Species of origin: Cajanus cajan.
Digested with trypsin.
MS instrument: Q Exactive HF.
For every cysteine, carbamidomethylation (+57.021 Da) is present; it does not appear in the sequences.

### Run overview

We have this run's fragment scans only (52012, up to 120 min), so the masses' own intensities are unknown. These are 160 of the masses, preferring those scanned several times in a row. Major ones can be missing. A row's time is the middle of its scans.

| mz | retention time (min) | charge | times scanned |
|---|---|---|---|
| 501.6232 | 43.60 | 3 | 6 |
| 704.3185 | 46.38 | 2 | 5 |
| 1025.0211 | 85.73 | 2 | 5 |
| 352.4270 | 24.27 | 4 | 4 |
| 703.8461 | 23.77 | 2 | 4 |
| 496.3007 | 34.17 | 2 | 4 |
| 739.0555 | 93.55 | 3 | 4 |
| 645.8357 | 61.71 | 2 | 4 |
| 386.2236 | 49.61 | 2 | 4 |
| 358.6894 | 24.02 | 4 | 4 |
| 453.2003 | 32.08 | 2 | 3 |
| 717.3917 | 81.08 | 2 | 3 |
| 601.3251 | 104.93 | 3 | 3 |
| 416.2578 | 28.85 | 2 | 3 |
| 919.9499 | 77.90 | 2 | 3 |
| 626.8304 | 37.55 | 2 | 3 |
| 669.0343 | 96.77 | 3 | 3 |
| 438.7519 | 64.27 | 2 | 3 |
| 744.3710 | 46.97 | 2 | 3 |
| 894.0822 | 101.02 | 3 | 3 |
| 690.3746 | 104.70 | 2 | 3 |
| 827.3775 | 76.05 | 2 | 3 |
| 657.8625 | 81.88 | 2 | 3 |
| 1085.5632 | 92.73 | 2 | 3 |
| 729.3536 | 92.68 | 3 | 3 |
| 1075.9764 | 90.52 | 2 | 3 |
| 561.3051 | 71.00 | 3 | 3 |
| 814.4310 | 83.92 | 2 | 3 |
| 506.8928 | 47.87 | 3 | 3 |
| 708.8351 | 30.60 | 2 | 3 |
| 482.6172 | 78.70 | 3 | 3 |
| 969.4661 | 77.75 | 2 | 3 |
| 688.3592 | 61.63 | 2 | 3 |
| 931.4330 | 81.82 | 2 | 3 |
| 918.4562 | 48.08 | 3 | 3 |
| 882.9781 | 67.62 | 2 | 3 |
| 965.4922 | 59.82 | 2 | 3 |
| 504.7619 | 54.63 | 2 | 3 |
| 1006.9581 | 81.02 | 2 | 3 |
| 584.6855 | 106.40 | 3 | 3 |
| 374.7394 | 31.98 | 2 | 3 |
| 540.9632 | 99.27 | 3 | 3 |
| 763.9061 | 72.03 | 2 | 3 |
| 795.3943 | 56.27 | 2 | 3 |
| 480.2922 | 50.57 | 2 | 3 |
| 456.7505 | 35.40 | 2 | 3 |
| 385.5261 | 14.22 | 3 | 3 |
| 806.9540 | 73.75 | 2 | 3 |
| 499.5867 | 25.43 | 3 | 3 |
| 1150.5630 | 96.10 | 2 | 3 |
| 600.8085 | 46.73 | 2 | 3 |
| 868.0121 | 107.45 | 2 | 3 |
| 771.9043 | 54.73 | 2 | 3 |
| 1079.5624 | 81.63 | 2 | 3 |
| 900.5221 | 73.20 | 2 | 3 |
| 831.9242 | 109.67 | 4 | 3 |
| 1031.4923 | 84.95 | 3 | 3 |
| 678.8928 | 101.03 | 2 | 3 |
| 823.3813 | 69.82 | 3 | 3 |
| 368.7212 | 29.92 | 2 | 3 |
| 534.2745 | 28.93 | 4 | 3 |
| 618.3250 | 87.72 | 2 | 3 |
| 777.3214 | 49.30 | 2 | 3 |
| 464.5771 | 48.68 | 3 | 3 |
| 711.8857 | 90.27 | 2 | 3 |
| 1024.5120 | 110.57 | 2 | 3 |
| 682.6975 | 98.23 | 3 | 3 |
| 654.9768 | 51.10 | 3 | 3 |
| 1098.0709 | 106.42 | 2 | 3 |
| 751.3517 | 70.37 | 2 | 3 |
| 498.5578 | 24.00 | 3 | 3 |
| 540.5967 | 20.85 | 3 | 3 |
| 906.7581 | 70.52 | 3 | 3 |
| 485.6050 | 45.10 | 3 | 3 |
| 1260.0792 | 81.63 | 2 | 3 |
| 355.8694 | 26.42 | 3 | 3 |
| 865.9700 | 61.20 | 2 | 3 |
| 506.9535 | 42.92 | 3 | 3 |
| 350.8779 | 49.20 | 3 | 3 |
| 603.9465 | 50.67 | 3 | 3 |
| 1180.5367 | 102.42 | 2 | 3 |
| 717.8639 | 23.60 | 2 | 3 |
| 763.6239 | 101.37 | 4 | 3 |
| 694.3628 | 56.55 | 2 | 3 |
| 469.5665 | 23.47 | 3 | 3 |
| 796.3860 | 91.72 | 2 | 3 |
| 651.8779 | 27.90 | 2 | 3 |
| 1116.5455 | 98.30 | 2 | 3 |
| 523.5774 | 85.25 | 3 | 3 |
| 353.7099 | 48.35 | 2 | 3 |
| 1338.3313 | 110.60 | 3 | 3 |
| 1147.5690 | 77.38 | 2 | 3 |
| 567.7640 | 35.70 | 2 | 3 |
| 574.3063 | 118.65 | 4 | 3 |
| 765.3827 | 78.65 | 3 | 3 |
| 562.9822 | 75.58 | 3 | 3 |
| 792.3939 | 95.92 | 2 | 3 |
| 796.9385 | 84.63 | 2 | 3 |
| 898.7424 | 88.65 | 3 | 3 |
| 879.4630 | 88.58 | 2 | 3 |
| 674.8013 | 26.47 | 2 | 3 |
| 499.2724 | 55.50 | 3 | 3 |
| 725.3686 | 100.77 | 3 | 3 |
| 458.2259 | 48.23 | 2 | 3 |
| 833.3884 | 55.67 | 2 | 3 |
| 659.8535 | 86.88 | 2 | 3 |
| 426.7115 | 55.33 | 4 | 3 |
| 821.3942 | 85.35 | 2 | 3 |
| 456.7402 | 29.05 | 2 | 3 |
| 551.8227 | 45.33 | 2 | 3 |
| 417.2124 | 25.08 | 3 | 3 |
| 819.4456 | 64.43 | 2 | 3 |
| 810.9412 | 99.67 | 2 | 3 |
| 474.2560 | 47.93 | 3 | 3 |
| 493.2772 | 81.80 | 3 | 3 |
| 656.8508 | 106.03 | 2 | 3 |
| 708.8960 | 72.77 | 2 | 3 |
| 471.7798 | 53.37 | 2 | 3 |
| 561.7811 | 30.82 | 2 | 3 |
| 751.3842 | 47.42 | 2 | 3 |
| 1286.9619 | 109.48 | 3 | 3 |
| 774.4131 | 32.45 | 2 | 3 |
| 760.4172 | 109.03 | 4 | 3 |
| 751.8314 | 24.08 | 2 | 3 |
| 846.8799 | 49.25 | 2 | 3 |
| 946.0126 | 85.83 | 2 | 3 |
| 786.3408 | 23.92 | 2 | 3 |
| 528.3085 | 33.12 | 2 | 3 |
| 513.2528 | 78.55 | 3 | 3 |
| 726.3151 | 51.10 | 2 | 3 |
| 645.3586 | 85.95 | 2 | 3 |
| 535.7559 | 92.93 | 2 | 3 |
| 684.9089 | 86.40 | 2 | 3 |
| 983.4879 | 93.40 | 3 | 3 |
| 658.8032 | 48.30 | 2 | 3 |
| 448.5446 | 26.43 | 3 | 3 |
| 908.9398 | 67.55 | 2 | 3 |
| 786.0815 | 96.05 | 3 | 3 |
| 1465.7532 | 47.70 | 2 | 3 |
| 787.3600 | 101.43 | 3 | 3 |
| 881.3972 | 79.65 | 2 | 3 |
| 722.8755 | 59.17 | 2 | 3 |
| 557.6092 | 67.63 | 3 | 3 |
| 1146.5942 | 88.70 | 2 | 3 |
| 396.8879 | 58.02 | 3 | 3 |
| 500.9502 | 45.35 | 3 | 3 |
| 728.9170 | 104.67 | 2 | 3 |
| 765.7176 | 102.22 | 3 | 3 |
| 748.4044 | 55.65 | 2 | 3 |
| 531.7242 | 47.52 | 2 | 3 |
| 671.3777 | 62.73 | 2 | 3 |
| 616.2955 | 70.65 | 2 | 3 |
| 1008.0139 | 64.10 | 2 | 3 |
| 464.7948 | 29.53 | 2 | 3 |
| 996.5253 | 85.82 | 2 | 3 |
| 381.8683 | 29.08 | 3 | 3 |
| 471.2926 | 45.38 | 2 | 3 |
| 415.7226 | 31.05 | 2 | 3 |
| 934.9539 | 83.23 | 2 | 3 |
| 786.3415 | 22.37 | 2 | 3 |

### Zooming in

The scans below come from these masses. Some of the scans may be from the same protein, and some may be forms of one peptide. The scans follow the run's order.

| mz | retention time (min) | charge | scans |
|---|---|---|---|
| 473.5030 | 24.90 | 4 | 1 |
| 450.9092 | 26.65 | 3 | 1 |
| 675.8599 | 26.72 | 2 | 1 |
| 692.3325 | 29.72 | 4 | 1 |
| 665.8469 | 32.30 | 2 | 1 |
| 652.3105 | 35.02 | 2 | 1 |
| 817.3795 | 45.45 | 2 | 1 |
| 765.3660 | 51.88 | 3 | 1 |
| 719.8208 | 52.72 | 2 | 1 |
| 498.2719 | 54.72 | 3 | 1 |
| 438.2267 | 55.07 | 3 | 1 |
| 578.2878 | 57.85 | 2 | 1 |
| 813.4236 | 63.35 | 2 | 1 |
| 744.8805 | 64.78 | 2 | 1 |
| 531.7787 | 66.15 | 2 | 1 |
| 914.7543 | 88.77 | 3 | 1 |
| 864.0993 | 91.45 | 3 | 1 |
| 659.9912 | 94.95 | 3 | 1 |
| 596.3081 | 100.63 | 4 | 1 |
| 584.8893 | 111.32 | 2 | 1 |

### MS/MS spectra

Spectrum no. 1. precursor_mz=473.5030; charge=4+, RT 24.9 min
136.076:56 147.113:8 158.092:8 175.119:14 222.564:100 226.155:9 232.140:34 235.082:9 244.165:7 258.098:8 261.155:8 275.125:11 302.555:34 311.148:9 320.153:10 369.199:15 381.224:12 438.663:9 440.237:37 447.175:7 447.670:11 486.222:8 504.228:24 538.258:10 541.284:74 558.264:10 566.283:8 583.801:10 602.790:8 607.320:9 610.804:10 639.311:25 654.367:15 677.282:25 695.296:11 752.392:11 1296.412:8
Candidates:
#1 QLRPEKGENNAITAHGR 90%
Protein: Pectinesterase/pectinesterase inhibitor 51 (KK1_024196, A0A151TLA8)
Peak annotations:
| m/z | ion |
|---|---|
| 175.119 | y1 |
| 232.140 | y2 |
| 369.199 | y3 |
| 440.237 | y4 |
| 541.284 | y5 |
| 654.367 | y6 |
| 583.801 | b10 2+ |
| 158.092 | y1-NH3 |
| 381.224 | b3-NH3 |
| 607.320 | b5-NH3 |
| 610.804 | b11-NH3 2+ |
Further peaks fit a co-eluting peptide: HHQTYITNYNK/3 at m/z 473.57, with y1 147.113, y2 261.155, b2 275.125, b4 504.228, y4 538.258, y5 639.311, y6 752.392

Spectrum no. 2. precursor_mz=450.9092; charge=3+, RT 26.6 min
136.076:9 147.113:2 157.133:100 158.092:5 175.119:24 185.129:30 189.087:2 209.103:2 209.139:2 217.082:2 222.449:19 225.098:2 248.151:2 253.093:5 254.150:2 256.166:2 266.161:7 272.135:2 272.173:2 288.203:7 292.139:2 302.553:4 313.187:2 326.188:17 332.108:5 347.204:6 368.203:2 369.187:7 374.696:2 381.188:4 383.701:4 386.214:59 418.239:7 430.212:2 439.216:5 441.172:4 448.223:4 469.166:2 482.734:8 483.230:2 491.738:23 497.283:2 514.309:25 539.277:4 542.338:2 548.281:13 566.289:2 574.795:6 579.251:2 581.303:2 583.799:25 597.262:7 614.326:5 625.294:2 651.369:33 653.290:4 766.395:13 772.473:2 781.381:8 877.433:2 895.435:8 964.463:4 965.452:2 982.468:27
Candidates:
#1 AIALSEDHKPNR 99%
Protein: protein-serine/threonine phosphatase (KK1_004722, A0A151TYI5)
Peak annotations:
| m/z | ion |
|---|---|
| 175.119 | y1 |
| 386.214 | y3 |
| 514.309 | y4 |
| 651.369 | y5 |
| 326.188 | y5 2+ |
| 766.395 | y6 |
| 383.701 | y6 2+ |
| 895.435 | y7 |
| 448.223 | y7 2+ |
| 982.468 | y8 |
| 491.738 | y8 2+ |
| 548.281 | y9 2+ |
| 583.799 | y10 2+ |
| 185.129 | b2 |
| 256.166 | b3 |
| 158.092 | y1-NH3 |
| 272.135 | y2-NH3 |
| 368.203 | y3-H2O |
| 369.187 | y3-NH3 |
| 497.283 | y4-NH3 |
| 374.696 | y6-H2O 2+ |
| 877.433 | y7-H2O |
| 439.216 | y7-H2O 2+ |
| 964.463 | y8-H2O |
| 965.452 | y8-NH3 |
| 482.734 | y8-H2O 2+ |
| 483.230 | y8-NH3 2+ |
| 539.277 | y9-H2O 2+ |
| 574.795 | y10-H2O 2+ |
| 157.133 | a2 |
| 189.087 | internal SE-CO |
| 217.082 | internal SE |
| 225.098 | internal DH-CO |
| 253.093 | internal DH |
| 266.161 | internal HK |
| 332.108 | internal SED |
| 381.188 | internal DHK |
| 469.166 | internal SEDH |

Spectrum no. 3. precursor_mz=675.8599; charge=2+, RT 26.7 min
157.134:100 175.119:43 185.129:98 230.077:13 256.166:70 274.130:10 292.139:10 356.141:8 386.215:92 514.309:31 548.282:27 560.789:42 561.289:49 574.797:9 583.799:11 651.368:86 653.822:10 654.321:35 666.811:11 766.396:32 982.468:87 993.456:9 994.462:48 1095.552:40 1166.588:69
Same neutral mass as scan 2, at another charge and at about the same time. The peaks in common include that scan's y1, y3, y4, y5, y6, y8, y9 2+ and y10 2+.
Candidates:
#1 AIALSEDHKPNR 99%
Protein: protein-serine/threonine phosphatase (KK1_004722, A0A151TYI5)
Peak annotations:
| m/z | ion |
|---|---|
| 175.119 | y1 |
| 386.215 | y3 |
| 514.309 | y4 |
| 651.368 | y5 |
| 766.396 | y6 |
| 982.468 | y8 |
| 1095.552 | y9 |
| 548.282 | y9 2+ |
| 1166.588 | y10 |
| 583.799 | y10 2+ |
| 185.129 | b2 |
| 256.166 | b3 |
| 574.797 | y10-H2O 2+ |
| 157.134 | a2 |

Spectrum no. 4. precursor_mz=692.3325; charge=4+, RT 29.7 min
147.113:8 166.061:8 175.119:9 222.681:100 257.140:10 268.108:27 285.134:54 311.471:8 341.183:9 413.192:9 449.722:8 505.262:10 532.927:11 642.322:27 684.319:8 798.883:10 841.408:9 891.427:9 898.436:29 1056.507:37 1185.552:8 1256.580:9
Candidates:
#1 FHQDKTDLANPDKAESAGAQHEQTK 99%
Protein: protein-serine/threonine phosphatase (KK1_004722, A0A151TYI5)
Peak annotations:
| m/z | ion |
|---|---|
| 147.113 | y1 |
| 505.262 | y4 |
| 642.322 | y5 |
| 841.408 | y7 |
| 898.436 | y8 |
| 449.722 | y8 2+ |
| 1185.552 | y11 |
| 1256.580 | y12 |
| 798.883 | y15 2+ |
| 532.927 | y15 3+ |
| 891.427 | y17 2+ |
| 285.134 | b2 |
| 413.192 | b3 |
| 1056.507 | b9 |
| 257.140 | a2 |
| 341.183 | internal PDK |

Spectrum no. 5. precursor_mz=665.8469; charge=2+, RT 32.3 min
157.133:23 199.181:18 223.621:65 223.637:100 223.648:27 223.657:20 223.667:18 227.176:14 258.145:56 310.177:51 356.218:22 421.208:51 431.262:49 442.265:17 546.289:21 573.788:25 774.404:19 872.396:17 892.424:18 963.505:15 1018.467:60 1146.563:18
Candidates:
#1 AIKEDVEDGVQK 99%
Protein: Sugar transporter ERD6-like 7 (KK1_009880, A0A151TUC1)
Peak annotations:
| m/z | ion |
|---|---|
| 431.262 | y4 |
| 546.289 | y5 |
| 774.404 | y7 |
| 1018.467 | y9 |
| 1146.563 | y10 |
| 573.788 | y10 2+ |
| 442.265 | b4 |
| 258.145 | y2-NH3 |
| 872.396 | y8-NH3 |
| 157.133 | a2 |

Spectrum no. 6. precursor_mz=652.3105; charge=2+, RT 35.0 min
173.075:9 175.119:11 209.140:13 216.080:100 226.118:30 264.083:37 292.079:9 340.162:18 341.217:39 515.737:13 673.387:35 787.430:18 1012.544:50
Candidates:
#1 CMPQNPSTVAAK 90%
Protein: WD-40 repeat-containing protein MSI3 (KK1_021937, A0A151TMT8)
Peak annotations:
| m/z | ion |
|---|---|
| 673.387 | y7 |
| 787.430 | y8 |
| 1012.544 | y10 |
| 292.079 | b2 |
| 264.083 | a2 |
| 340.162 | internal PQN |

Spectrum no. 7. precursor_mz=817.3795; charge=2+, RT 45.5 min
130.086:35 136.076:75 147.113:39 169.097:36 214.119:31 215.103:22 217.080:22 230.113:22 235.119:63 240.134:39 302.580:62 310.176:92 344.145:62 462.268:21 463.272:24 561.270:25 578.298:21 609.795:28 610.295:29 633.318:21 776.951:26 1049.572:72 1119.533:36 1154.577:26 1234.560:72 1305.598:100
Candidates: unassigned

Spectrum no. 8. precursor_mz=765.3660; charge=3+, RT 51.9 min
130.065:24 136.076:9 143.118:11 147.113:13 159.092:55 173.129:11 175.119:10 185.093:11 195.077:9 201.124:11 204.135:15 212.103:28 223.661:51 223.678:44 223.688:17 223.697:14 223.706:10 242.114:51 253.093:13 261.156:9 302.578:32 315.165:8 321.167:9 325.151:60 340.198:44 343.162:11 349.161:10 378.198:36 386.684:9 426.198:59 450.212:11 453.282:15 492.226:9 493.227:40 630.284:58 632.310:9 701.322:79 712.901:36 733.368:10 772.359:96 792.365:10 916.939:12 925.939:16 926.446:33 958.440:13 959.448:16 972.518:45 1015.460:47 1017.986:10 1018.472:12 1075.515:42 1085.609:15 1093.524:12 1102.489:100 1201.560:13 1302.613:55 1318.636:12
Candidates:
#1 (ac)-AQTTPNHTVTVSGWAAHDSSGK 99%
Protein: Cinnamyl alcohol dehydrogenase 6 (KK1_043809, A0A151QXT4)
Peak annotations:
| m/z | ion |
|---|---|
| 147.113 | y1 |
| 204.135 | y2 |
| 378.198 | y4 |
| 493.227 | y5 |
| 630.284 | y6 |
| 701.322 | y7 |
| 772.359 | y8 |
| 386.684 | y8 2+ |
| 958.440 | y9 |
| 1015.460 | y10 |
| 1102.489 | y11 |
| 1201.560 | y12 |
| 1302.613 | y13 |
| 925.939 | y18 2+ |
| 242.114 | b2 |
| 343.162 | b3 |
| 792.365 | b7 |
| 1093.524 | b10 |
| 916.939 | y18-H2O 2+ |
| 1017.986 | y20-H2O 2+ |
| 1018.472 | y20-NH3 2+ |
| 325.151 | b3-H2O |
| 426.198 | b4-H2O |
| 1075.515 | b10-H2O |
| 1318.636 | b13-H2O |
| 315.165 | a3 |
| 173.129 | internal TV-CO |
| 201.124 | internal TV |
| 212.103 | internal PN |
| 253.093 | internal HD |
| 349.161 | internal PNH |
| 450.212 | internal TPNH |
| 159.092 | imm(W) |
| 926.446 | y18 2+ 13C |
| 959.448 | y9 13C |

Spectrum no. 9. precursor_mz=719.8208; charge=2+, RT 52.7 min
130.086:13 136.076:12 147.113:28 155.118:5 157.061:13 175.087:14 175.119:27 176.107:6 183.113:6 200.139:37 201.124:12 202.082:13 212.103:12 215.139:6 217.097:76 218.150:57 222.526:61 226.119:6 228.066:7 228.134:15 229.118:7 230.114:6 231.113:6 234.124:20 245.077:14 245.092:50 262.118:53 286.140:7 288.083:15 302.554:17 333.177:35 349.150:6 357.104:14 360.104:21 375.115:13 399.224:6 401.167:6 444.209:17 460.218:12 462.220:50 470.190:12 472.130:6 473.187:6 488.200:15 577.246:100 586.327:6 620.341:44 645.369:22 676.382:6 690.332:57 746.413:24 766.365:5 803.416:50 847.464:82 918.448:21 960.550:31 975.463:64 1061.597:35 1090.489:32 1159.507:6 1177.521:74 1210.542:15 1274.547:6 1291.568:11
Candidates:
#1 NFSCIAYSYDAK 70%
Protein: non-specific serine/threonine protein kinase (KK1_029422, A0A151S231), if the peptide is right
Peak annotations:
| m/z | ion |
|---|---|
| 147.113 | y1 |
| 218.150 | y2 |
| 333.177 | y3 |
| 1090.489 | y9 |
| 1177.521 | y10 |
| 262.118 | b2 |
| 349.150 | b3 |
| 130.086 | y1-NH3 |
| 200.139 | y2-H2O |
| 201.124 | y2-NH3 |
| 1159.507 | y10-H2O |
| 245.092 | b2-NH3 |
| 234.124 | a2 |
| 136.076 | imm(Y) |

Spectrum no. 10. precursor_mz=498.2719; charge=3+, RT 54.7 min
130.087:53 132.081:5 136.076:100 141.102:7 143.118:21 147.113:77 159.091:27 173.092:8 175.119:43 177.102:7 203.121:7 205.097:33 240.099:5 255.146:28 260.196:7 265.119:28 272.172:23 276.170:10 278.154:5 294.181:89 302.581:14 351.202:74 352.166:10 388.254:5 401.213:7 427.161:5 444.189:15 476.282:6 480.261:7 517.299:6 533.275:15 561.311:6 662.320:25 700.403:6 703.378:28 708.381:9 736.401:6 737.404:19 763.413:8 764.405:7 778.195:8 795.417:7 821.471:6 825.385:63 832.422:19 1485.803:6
Candidates: no reliable match

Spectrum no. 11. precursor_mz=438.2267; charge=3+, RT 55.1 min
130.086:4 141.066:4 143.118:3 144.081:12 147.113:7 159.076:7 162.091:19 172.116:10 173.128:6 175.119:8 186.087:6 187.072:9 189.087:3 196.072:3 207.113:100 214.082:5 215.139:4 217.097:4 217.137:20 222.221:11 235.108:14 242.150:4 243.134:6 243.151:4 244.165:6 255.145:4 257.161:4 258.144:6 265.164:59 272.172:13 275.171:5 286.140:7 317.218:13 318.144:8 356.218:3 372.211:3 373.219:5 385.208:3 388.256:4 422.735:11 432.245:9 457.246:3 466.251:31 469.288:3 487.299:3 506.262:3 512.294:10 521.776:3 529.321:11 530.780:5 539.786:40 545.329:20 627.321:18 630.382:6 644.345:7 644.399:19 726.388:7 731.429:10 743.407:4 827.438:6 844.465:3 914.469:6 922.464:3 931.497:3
Candidates:
#1 SFFSTVDTRPR 99%
Protein: Cysteine-rich receptor-like protein kinase 25 (KK1_013727, A0A151TK50)
Peak annotations:
| m/z | ion |
|---|---|
| 175.119 | y1 |
| 272.172 | y2 |
| 529.321 | y4 |
| 265.164 | y4 2+ |
| 644.345 | y5 |
| 372.211 | y6 2+ |
| 844.465 | y7 |
| 422.735 | y7 2+ |
| 931.497 | y8 |
| 466.251 | y8 2+ |
| 539.786 | y9 2+ |
| 235.108 | b2 |
| 255.145 | y2-NH3 |
| 512.294 | y4-NH3 |
| 627.321 | y5-NH3 |
| 726.388 | y6-NH3 |
| 827.438 | y7-NH3 |
| 914.469 | y8-NH3 |
| 457.246 | y8-H2O 2+ |
| 530.780 | y9-H2O 2+ |
| 217.097 | b2-H2O |
| 207.113 | a2 |
| 189.087 | internal ST |

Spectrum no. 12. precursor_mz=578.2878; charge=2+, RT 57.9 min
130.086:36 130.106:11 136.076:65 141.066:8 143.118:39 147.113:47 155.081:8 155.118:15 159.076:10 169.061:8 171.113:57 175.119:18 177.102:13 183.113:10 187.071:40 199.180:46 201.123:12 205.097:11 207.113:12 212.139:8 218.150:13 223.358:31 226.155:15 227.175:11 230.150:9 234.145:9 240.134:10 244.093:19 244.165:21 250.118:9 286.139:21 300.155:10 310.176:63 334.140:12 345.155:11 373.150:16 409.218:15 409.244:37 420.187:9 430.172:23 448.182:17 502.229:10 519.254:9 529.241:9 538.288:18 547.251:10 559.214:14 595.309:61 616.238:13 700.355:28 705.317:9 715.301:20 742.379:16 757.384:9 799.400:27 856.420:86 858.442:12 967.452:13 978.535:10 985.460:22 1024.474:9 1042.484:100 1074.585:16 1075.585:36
Candidates:
#1 LGEGGFGEVYK 99%
Protein: Cysteine-rich receptor-like protein kinase 25 (KK1_013727, A0A151TK50)
Peak annotations:
| m/z | ion |
|---|---|
| 147.113 | y1 |
| 310.176 | y2 |
| 409.244 | y3 |
| 538.288 | y4 |
| 595.309 | y5 |
| 742.379 | y6 |
| 799.400 | y7 |
| 856.420 | y8 |
| 985.460 | y9 |
| 1042.484 | y10 |
| 171.113 | b2 |
| 300.155 | b3 |
| 130.086 | y1-NH3 |
| 967.452 | y9-H2O |
| 1024.474 | y10-H2O |
| 143.118 | a2 |
| 159.076 | internal GE-CO |
| 169.061 | internal GE-H2O |
| 177.102 | internal GF-CO |
| 187.071 | internal GE |
| 205.097 | internal GF |
| 244.093 | internal GEG |
| 286.139 | internal GEV |
| 334.140 | internal FGE |
| 136.076 | imm(Y) |

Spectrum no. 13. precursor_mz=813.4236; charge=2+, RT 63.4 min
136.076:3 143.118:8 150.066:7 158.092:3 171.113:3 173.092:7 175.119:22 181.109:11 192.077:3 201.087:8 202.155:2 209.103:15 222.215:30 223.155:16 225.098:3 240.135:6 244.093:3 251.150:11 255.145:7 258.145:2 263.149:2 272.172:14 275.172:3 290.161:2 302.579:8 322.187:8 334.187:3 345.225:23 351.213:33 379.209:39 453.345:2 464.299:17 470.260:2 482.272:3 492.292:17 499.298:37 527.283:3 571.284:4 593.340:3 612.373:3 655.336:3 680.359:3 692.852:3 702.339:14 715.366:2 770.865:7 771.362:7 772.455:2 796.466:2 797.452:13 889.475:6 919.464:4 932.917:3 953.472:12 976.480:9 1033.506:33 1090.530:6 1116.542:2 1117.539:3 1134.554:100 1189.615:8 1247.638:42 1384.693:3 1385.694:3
Candidates:
#1 GIAHITGGGFTDNIPR 99%
Protein: phosphoribosylformylglycinamidine cyclo-ligase (KK1_024220, A0A151TLF4)
Peak annotations:
| m/z | ion |
|---|---|
| 175.119 | y1 |
| 272.172 | y2 |
| 499.298 | y4 |
| 715.366 | y6 |
| 919.464 | y8 |
| 976.480 | y9 |
| 1033.506 | y10 |
| 1134.554 | y11 |
| 1247.638 | y12 |
| 1384.693 | y13 |
| 692.852 | y13 2+ |
| 171.113 | b2 |
| 379.209 | b4 |
| 492.292 | b5 |
| 593.340 | b6 |
| 158.092 | y1-NH3 |
| 255.145 | y2-NH3 |
| 482.272 | y4-NH3 |
| 1116.542 | y11-H2O |
| 143.118 | a2 |
| 351.213 | a4 |
| 464.299 | a5 |
| 181.109 | internal AH-CO |
| 209.103 | internal AH |
| 223.155 | internal HI-CO |
| 251.150 | internal HI |
| 322.187 | internal IAH |
| 1117.539 | y11-H2O 13C |
| 1385.694 | y13 13C |

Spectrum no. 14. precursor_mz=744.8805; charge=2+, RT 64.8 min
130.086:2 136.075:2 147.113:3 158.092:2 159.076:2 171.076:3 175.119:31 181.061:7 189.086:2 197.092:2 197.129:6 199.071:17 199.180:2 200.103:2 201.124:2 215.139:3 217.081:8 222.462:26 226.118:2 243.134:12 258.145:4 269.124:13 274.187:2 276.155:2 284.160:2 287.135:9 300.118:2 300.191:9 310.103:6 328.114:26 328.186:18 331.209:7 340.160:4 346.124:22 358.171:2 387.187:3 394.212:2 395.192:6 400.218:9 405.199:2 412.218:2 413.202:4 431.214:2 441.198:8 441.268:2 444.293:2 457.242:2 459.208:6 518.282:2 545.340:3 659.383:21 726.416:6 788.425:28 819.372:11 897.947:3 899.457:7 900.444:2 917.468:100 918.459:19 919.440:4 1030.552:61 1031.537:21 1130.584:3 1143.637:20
Candidates:
#1 ESELIEENTLGVR 99%
Protein: isopentenyl-diphosphate Delta-isomerase (KK1_018756, A0A151TAV8)
Peak annotations:
| m/z | ion |
|---|---|
| 175.119 | y1 |
| 274.187 | y2 |
| 331.209 | y3 |
| 444.293 | y4 |
| 545.340 | y5 |
| 659.383 | y6 |
| 788.425 | y7 |
| 917.468 | y8 |
| 1030.552 | y9 |
| 1143.637 | y10 |
| 217.081 | b2 |
| 346.124 | b3 |
| 459.208 | b4 |
| 158.092 | y1-NH3 |
| 899.457 | y8-H2O |
| 900.444 | y8-NH3 |
| 199.071 | b2-H2O |
| 328.114 | b3-H2O |
| 441.198 | b4-H2O |
| 189.086 | a2 |
| 431.214 | a4 |
| 197.129 | internal TL-H2O |
| 215.139 | internal TL |
| 243.134 | internal EL |

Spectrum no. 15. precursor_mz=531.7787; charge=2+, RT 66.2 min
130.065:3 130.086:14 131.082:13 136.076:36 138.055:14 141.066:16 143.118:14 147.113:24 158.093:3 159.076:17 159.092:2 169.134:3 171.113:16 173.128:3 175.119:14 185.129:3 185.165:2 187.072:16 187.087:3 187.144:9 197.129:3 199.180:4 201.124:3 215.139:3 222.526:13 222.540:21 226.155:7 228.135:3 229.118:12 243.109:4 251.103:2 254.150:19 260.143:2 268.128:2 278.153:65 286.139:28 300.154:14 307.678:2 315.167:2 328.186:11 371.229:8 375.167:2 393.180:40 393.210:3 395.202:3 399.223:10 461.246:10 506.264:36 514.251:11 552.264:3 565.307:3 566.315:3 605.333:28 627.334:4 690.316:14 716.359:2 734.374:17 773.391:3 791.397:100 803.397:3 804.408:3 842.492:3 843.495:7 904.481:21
Candidates:
#1 GTLGEVIDMK 99%
Protein: isopentenyl-diphosphate Delta-isomerase (KK1_018756, A0A151TAV8)
Peak annotations:
| m/z | ion |
|---|---|
| 147.113 | y1 |
| 278.153 | y2 |
| 393.180 | y3 |
| 506.264 | y4 |
| 605.333 | y5 |
| 734.374 | y6 |
| 791.397 | y7 |
| 904.481 | y8 |
| 159.076 | b2 |
| 130.086 | y1-NH3 |
| 260.143 | y2-H2O |
| 375.167 | y3-H2O |
| 716.359 | y6-H2O |
| 773.391 | y7-H2O |
| 141.066 | b2-H2O |
| 254.150 | b3-H2O |
| 131.082 | a2 |
| 143.118 | internal LG-CO |
| 171.113 | internal LG |
| 187.072 | internal GE |
| 187.144 | internal TL-CO |
| 197.129 | internal TL-H2O |
| 201.124 | internal EV-CO |
| 215.139 | internal TL |
| 229.118 | internal EV |
| 268.128 | internal GEV-H2O |
| 286.139 | internal GEV |
| 300.154 | internal LGE |
| 328.186 | internal VID |
| 399.223 | internal LGEV |

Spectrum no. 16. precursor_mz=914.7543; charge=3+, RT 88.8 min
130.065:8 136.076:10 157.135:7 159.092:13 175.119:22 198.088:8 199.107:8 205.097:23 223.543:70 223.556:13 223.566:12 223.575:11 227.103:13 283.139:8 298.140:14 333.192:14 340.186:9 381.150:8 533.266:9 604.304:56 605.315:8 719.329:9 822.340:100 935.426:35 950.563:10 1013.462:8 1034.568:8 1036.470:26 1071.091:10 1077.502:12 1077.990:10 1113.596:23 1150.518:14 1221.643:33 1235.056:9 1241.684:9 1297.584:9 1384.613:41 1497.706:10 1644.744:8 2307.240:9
Candidates: unidentified

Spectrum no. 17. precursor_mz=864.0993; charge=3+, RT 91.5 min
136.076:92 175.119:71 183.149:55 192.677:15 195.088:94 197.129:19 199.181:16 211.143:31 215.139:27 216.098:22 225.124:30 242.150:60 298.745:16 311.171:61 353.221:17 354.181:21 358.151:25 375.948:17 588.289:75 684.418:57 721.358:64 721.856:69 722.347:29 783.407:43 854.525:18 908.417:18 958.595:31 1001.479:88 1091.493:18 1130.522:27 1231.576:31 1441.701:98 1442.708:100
Candidates:
#1 GAIYSIADISGTPLTEGQIDHFER 90%
Protein: Protein Ycf2 (ycf2, A0A1S5RW63)
Peak annotations:
| m/z | ion |
|---|---|
| 175.119 | y1 |
| 588.289 | y4 |
| 1001.479 | y8 |
| 1130.522 | y9 |
| 1231.576 | y10 |
| 1441.701 | y12 |
| 721.358 | y12 2+ |
| 242.150 | b3 |
| 183.149 | internal PL-CO |
| 197.129 | internal LT-H2O |
| 211.143 | internal PL |
| 215.139 | internal LT |
| 136.076 | imm(Y) |
| 721.856 | y12 2+ 13C |
| 1442.708 | y12 13C |

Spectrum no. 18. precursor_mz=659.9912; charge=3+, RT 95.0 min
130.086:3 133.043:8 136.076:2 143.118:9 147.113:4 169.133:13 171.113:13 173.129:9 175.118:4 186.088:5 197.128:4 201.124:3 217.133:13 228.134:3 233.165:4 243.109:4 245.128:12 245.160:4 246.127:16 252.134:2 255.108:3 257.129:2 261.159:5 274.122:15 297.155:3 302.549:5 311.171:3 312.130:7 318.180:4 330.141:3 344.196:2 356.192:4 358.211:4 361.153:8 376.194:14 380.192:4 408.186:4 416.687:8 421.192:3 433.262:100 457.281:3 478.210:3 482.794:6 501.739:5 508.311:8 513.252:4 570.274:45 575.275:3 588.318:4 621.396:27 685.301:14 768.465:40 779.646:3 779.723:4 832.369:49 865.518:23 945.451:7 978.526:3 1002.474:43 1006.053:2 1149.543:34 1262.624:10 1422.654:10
Candidates:
#1 IGGQSICLFGIFDGHGGSR 99%
Protein: protein-serine/threonine phosphatase (KK1_004722, A0A151TYI5)
Peak annotations:
| m/z | ion |
|---|---|
| 175.118 | y1 |
| 376.194 | y4 |
| 513.252 | y5 |
| 257.129 | y5 2+ |
| 570.274 | y6 |
| 685.301 | y7 |
| 832.369 | y8 |
| 416.687 | y8 2+ |
| 945.451 | y9 |
| 1002.474 | y10 |
| 501.739 | y10 2+ |
| 1149.543 | y11 |
| 575.275 | y11 2+ |
| 1262.624 | y12 |
| 1422.654 | y13 |
| 171.113 | b2 |
| 228.134 | b3 |
| 356.192 | b4 |
| 143.118 | a2 |
| 173.129 | internal SI-CO |
| 186.088 | internal GQ |
| 201.124 | internal SI |
| 233.165 | internal LF-CO |
| 243.109 | internal GGQ |
| 246.127 | internal IC-CO |
| 261.159 | internal LF |
| 274.122 | internal IC |
| 318.180 | internal LFG |
| 330.141 | internal GGQS |
| 361.153 | internal SIC |
| 421.192 | internal CLF |
| 478.210 | internal CLFG |
| 133.043 | imm(C(cam)) |

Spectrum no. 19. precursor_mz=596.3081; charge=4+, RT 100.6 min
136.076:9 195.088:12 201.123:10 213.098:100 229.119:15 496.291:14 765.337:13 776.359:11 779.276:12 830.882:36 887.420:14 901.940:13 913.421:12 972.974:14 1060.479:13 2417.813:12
Candidates:
#1 LDDKEFHLFRDEDILGILHG 90%
Protein: Protein groES (KK1_037772, A0A151RE04)
Peak annotations:
| m/z | ion |
|---|---|
| 213.098 | y2 |
| 496.291 | y5 |
| 229.119 | b2 |
| 830.882 | b13 2+ |
| 887.420 | b14 2+ |
| 195.088 | y2-H2O |
| 201.123 | a2 |

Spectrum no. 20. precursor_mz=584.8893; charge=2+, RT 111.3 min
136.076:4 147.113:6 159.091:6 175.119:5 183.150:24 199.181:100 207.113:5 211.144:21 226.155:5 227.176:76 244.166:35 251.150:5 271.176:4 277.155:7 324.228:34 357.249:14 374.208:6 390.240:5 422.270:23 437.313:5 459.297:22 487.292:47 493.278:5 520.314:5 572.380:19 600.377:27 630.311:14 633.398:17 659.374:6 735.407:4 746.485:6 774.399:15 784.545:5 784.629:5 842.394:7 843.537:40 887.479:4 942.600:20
Candidates:
#1 LIVPLLYLPK 99%
Protein: Protein Ycf2 (ycf2, A0A1S5RW63)
Peak annotations:
| m/z | ion |
|---|---|
| 147.113 | y1 |
| 244.166 | y2 |
| 357.249 | y3 |
| 520.314 | y4 |
| 633.398 | y5 |
| 746.485 | y6 |
| 843.537 | y7 |
| 422.270 | y7 2+ |
| 942.600 | y8 |
| 227.176 | b2 |
| 226.155 | y2-H2O |
| 199.181 | a2 |
| 183.150 | internal PL-CO |
| 211.144 | internal PL |
| 277.155 | internal LY |
| 324.228 | internal PLL |
| 374.208 | internal YLP |
| 390.240 | internal LLY |
| 487.292 | internal PLLY |
| 600.377 | internal PLLYL |
| 136.076 | imm(Y) |
Further peaks fit a co-eluting peptide: HIEIIEMIDEELIR/3 at m/z 584.98, with y1 175.119, b2 251.150, b4 493.278, y5 659.374, b6 735.407, y6 774.399, y7 887.479

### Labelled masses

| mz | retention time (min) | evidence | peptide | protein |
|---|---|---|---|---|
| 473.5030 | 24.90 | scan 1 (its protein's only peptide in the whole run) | QLRPEKGENNAITAHGR | Pectinesterase/pectinesterase inhibitor 51 (A0A151TLA8) (rests on one peptide) |
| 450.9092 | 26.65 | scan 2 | AIALSEDHKPNR | protein-serine/threonine phosphatase (A0A151TYI5) |
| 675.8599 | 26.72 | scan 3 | AIALSEDHKPNR | protein-serine/threonine phosphatase (A0A151TYI5) |
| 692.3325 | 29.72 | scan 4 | FHQDKTDLANPDKAESAGAQHEQTK | protein-serine/threonine phosphatase (A0A151TYI5) |
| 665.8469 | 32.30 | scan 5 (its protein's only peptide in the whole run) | AIKEDVEDGVQK | Sugar transporter ERD6-like 7 (A0A151TUC1) (rests on one peptide) |
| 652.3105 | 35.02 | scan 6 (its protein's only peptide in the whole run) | CMPQNPSTVAAK | WD-40 repeat-containing protein MSI3 (A0A151TMT8) (rests on one peptide) |
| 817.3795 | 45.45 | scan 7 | not assigned | - |
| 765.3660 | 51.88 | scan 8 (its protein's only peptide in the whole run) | (ac)-AQTTPNHTVTVSGWAAHDSSGK | Cinnamyl alcohol dehydrogenase 6 (A0A151QXT4) (rests on one peptide) |
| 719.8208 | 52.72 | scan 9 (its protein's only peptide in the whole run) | NFSCIAYSYDAK (uncertain) | non-specific serine/threonine protein kinase (A0A151S231), if the peptide is right (rests on one peptide) |
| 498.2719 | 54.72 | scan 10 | not assigned | - |
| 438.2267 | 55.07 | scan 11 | SFFSTVDTRPR | Cysteine-rich receptor-like protein kinase 25 (A0A151TK50) |
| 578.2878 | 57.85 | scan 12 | LGEGGFGEVYK | Cysteine-rich receptor-like protein kinase 25 (A0A151TK50) |
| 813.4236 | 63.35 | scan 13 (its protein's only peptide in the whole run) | GIAHITGGGFTDNIPR | phosphoribosylformylglycinamidine cyclo-ligase (A0A151TLF4) (rests on one peptide) |
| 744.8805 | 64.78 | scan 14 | ESELIEENTLGVR | isopentenyl-diphosphate Delta-isomerase (A0A151TAV8) |
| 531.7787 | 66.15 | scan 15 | GTLGEVIDMK | isopentenyl-diphosphate Delta-isomerase (A0A151TAV8) |
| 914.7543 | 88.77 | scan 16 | not assigned | - |
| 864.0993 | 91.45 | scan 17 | GAIYSIADISGTPLTEGQIDHFER | ycf2 |
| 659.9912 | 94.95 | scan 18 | IGGQSICLFGIFDGHGGSR | protein-serine/threonine phosphatase (A0A151TYI5) |
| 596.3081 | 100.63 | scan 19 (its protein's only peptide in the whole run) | LDDKEFHLFRDEDILGILHG | Protein groES (A0A151RE04) (rests on one peptide) |
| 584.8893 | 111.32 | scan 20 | LIVPLLYLPK | ycf2 |

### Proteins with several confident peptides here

- Scans 2, 3, 4 and 18: 3 peptides of protein-serine/threonine phosphatase (KK1_004722, A0A151TYI5). These scans cover residues 113-131, 212-223 and 335-359 of its 359 residues.
- Scans 11 and 12: 2 peptides of Cysteine-rich receptor-like protein kinase 25 (KK1_013727, A0A151TK50). These scans cover residues 132-142 and 351-361 of its 904 residues.
- Scans 14 and 15: 2 peptides of isopentenyl-diphosphate Delta-isomerase (KK1_018756, A0A151TAV8). These scans cover residues 160-172 and 288-297 of its 303 residues.
- Scans 17 and 20: 2 peptides of Protein Ycf2 (ycf2, A0A1S5RW63). These scans cover residues 236-245 and 1232-1255 of its 2403 residues.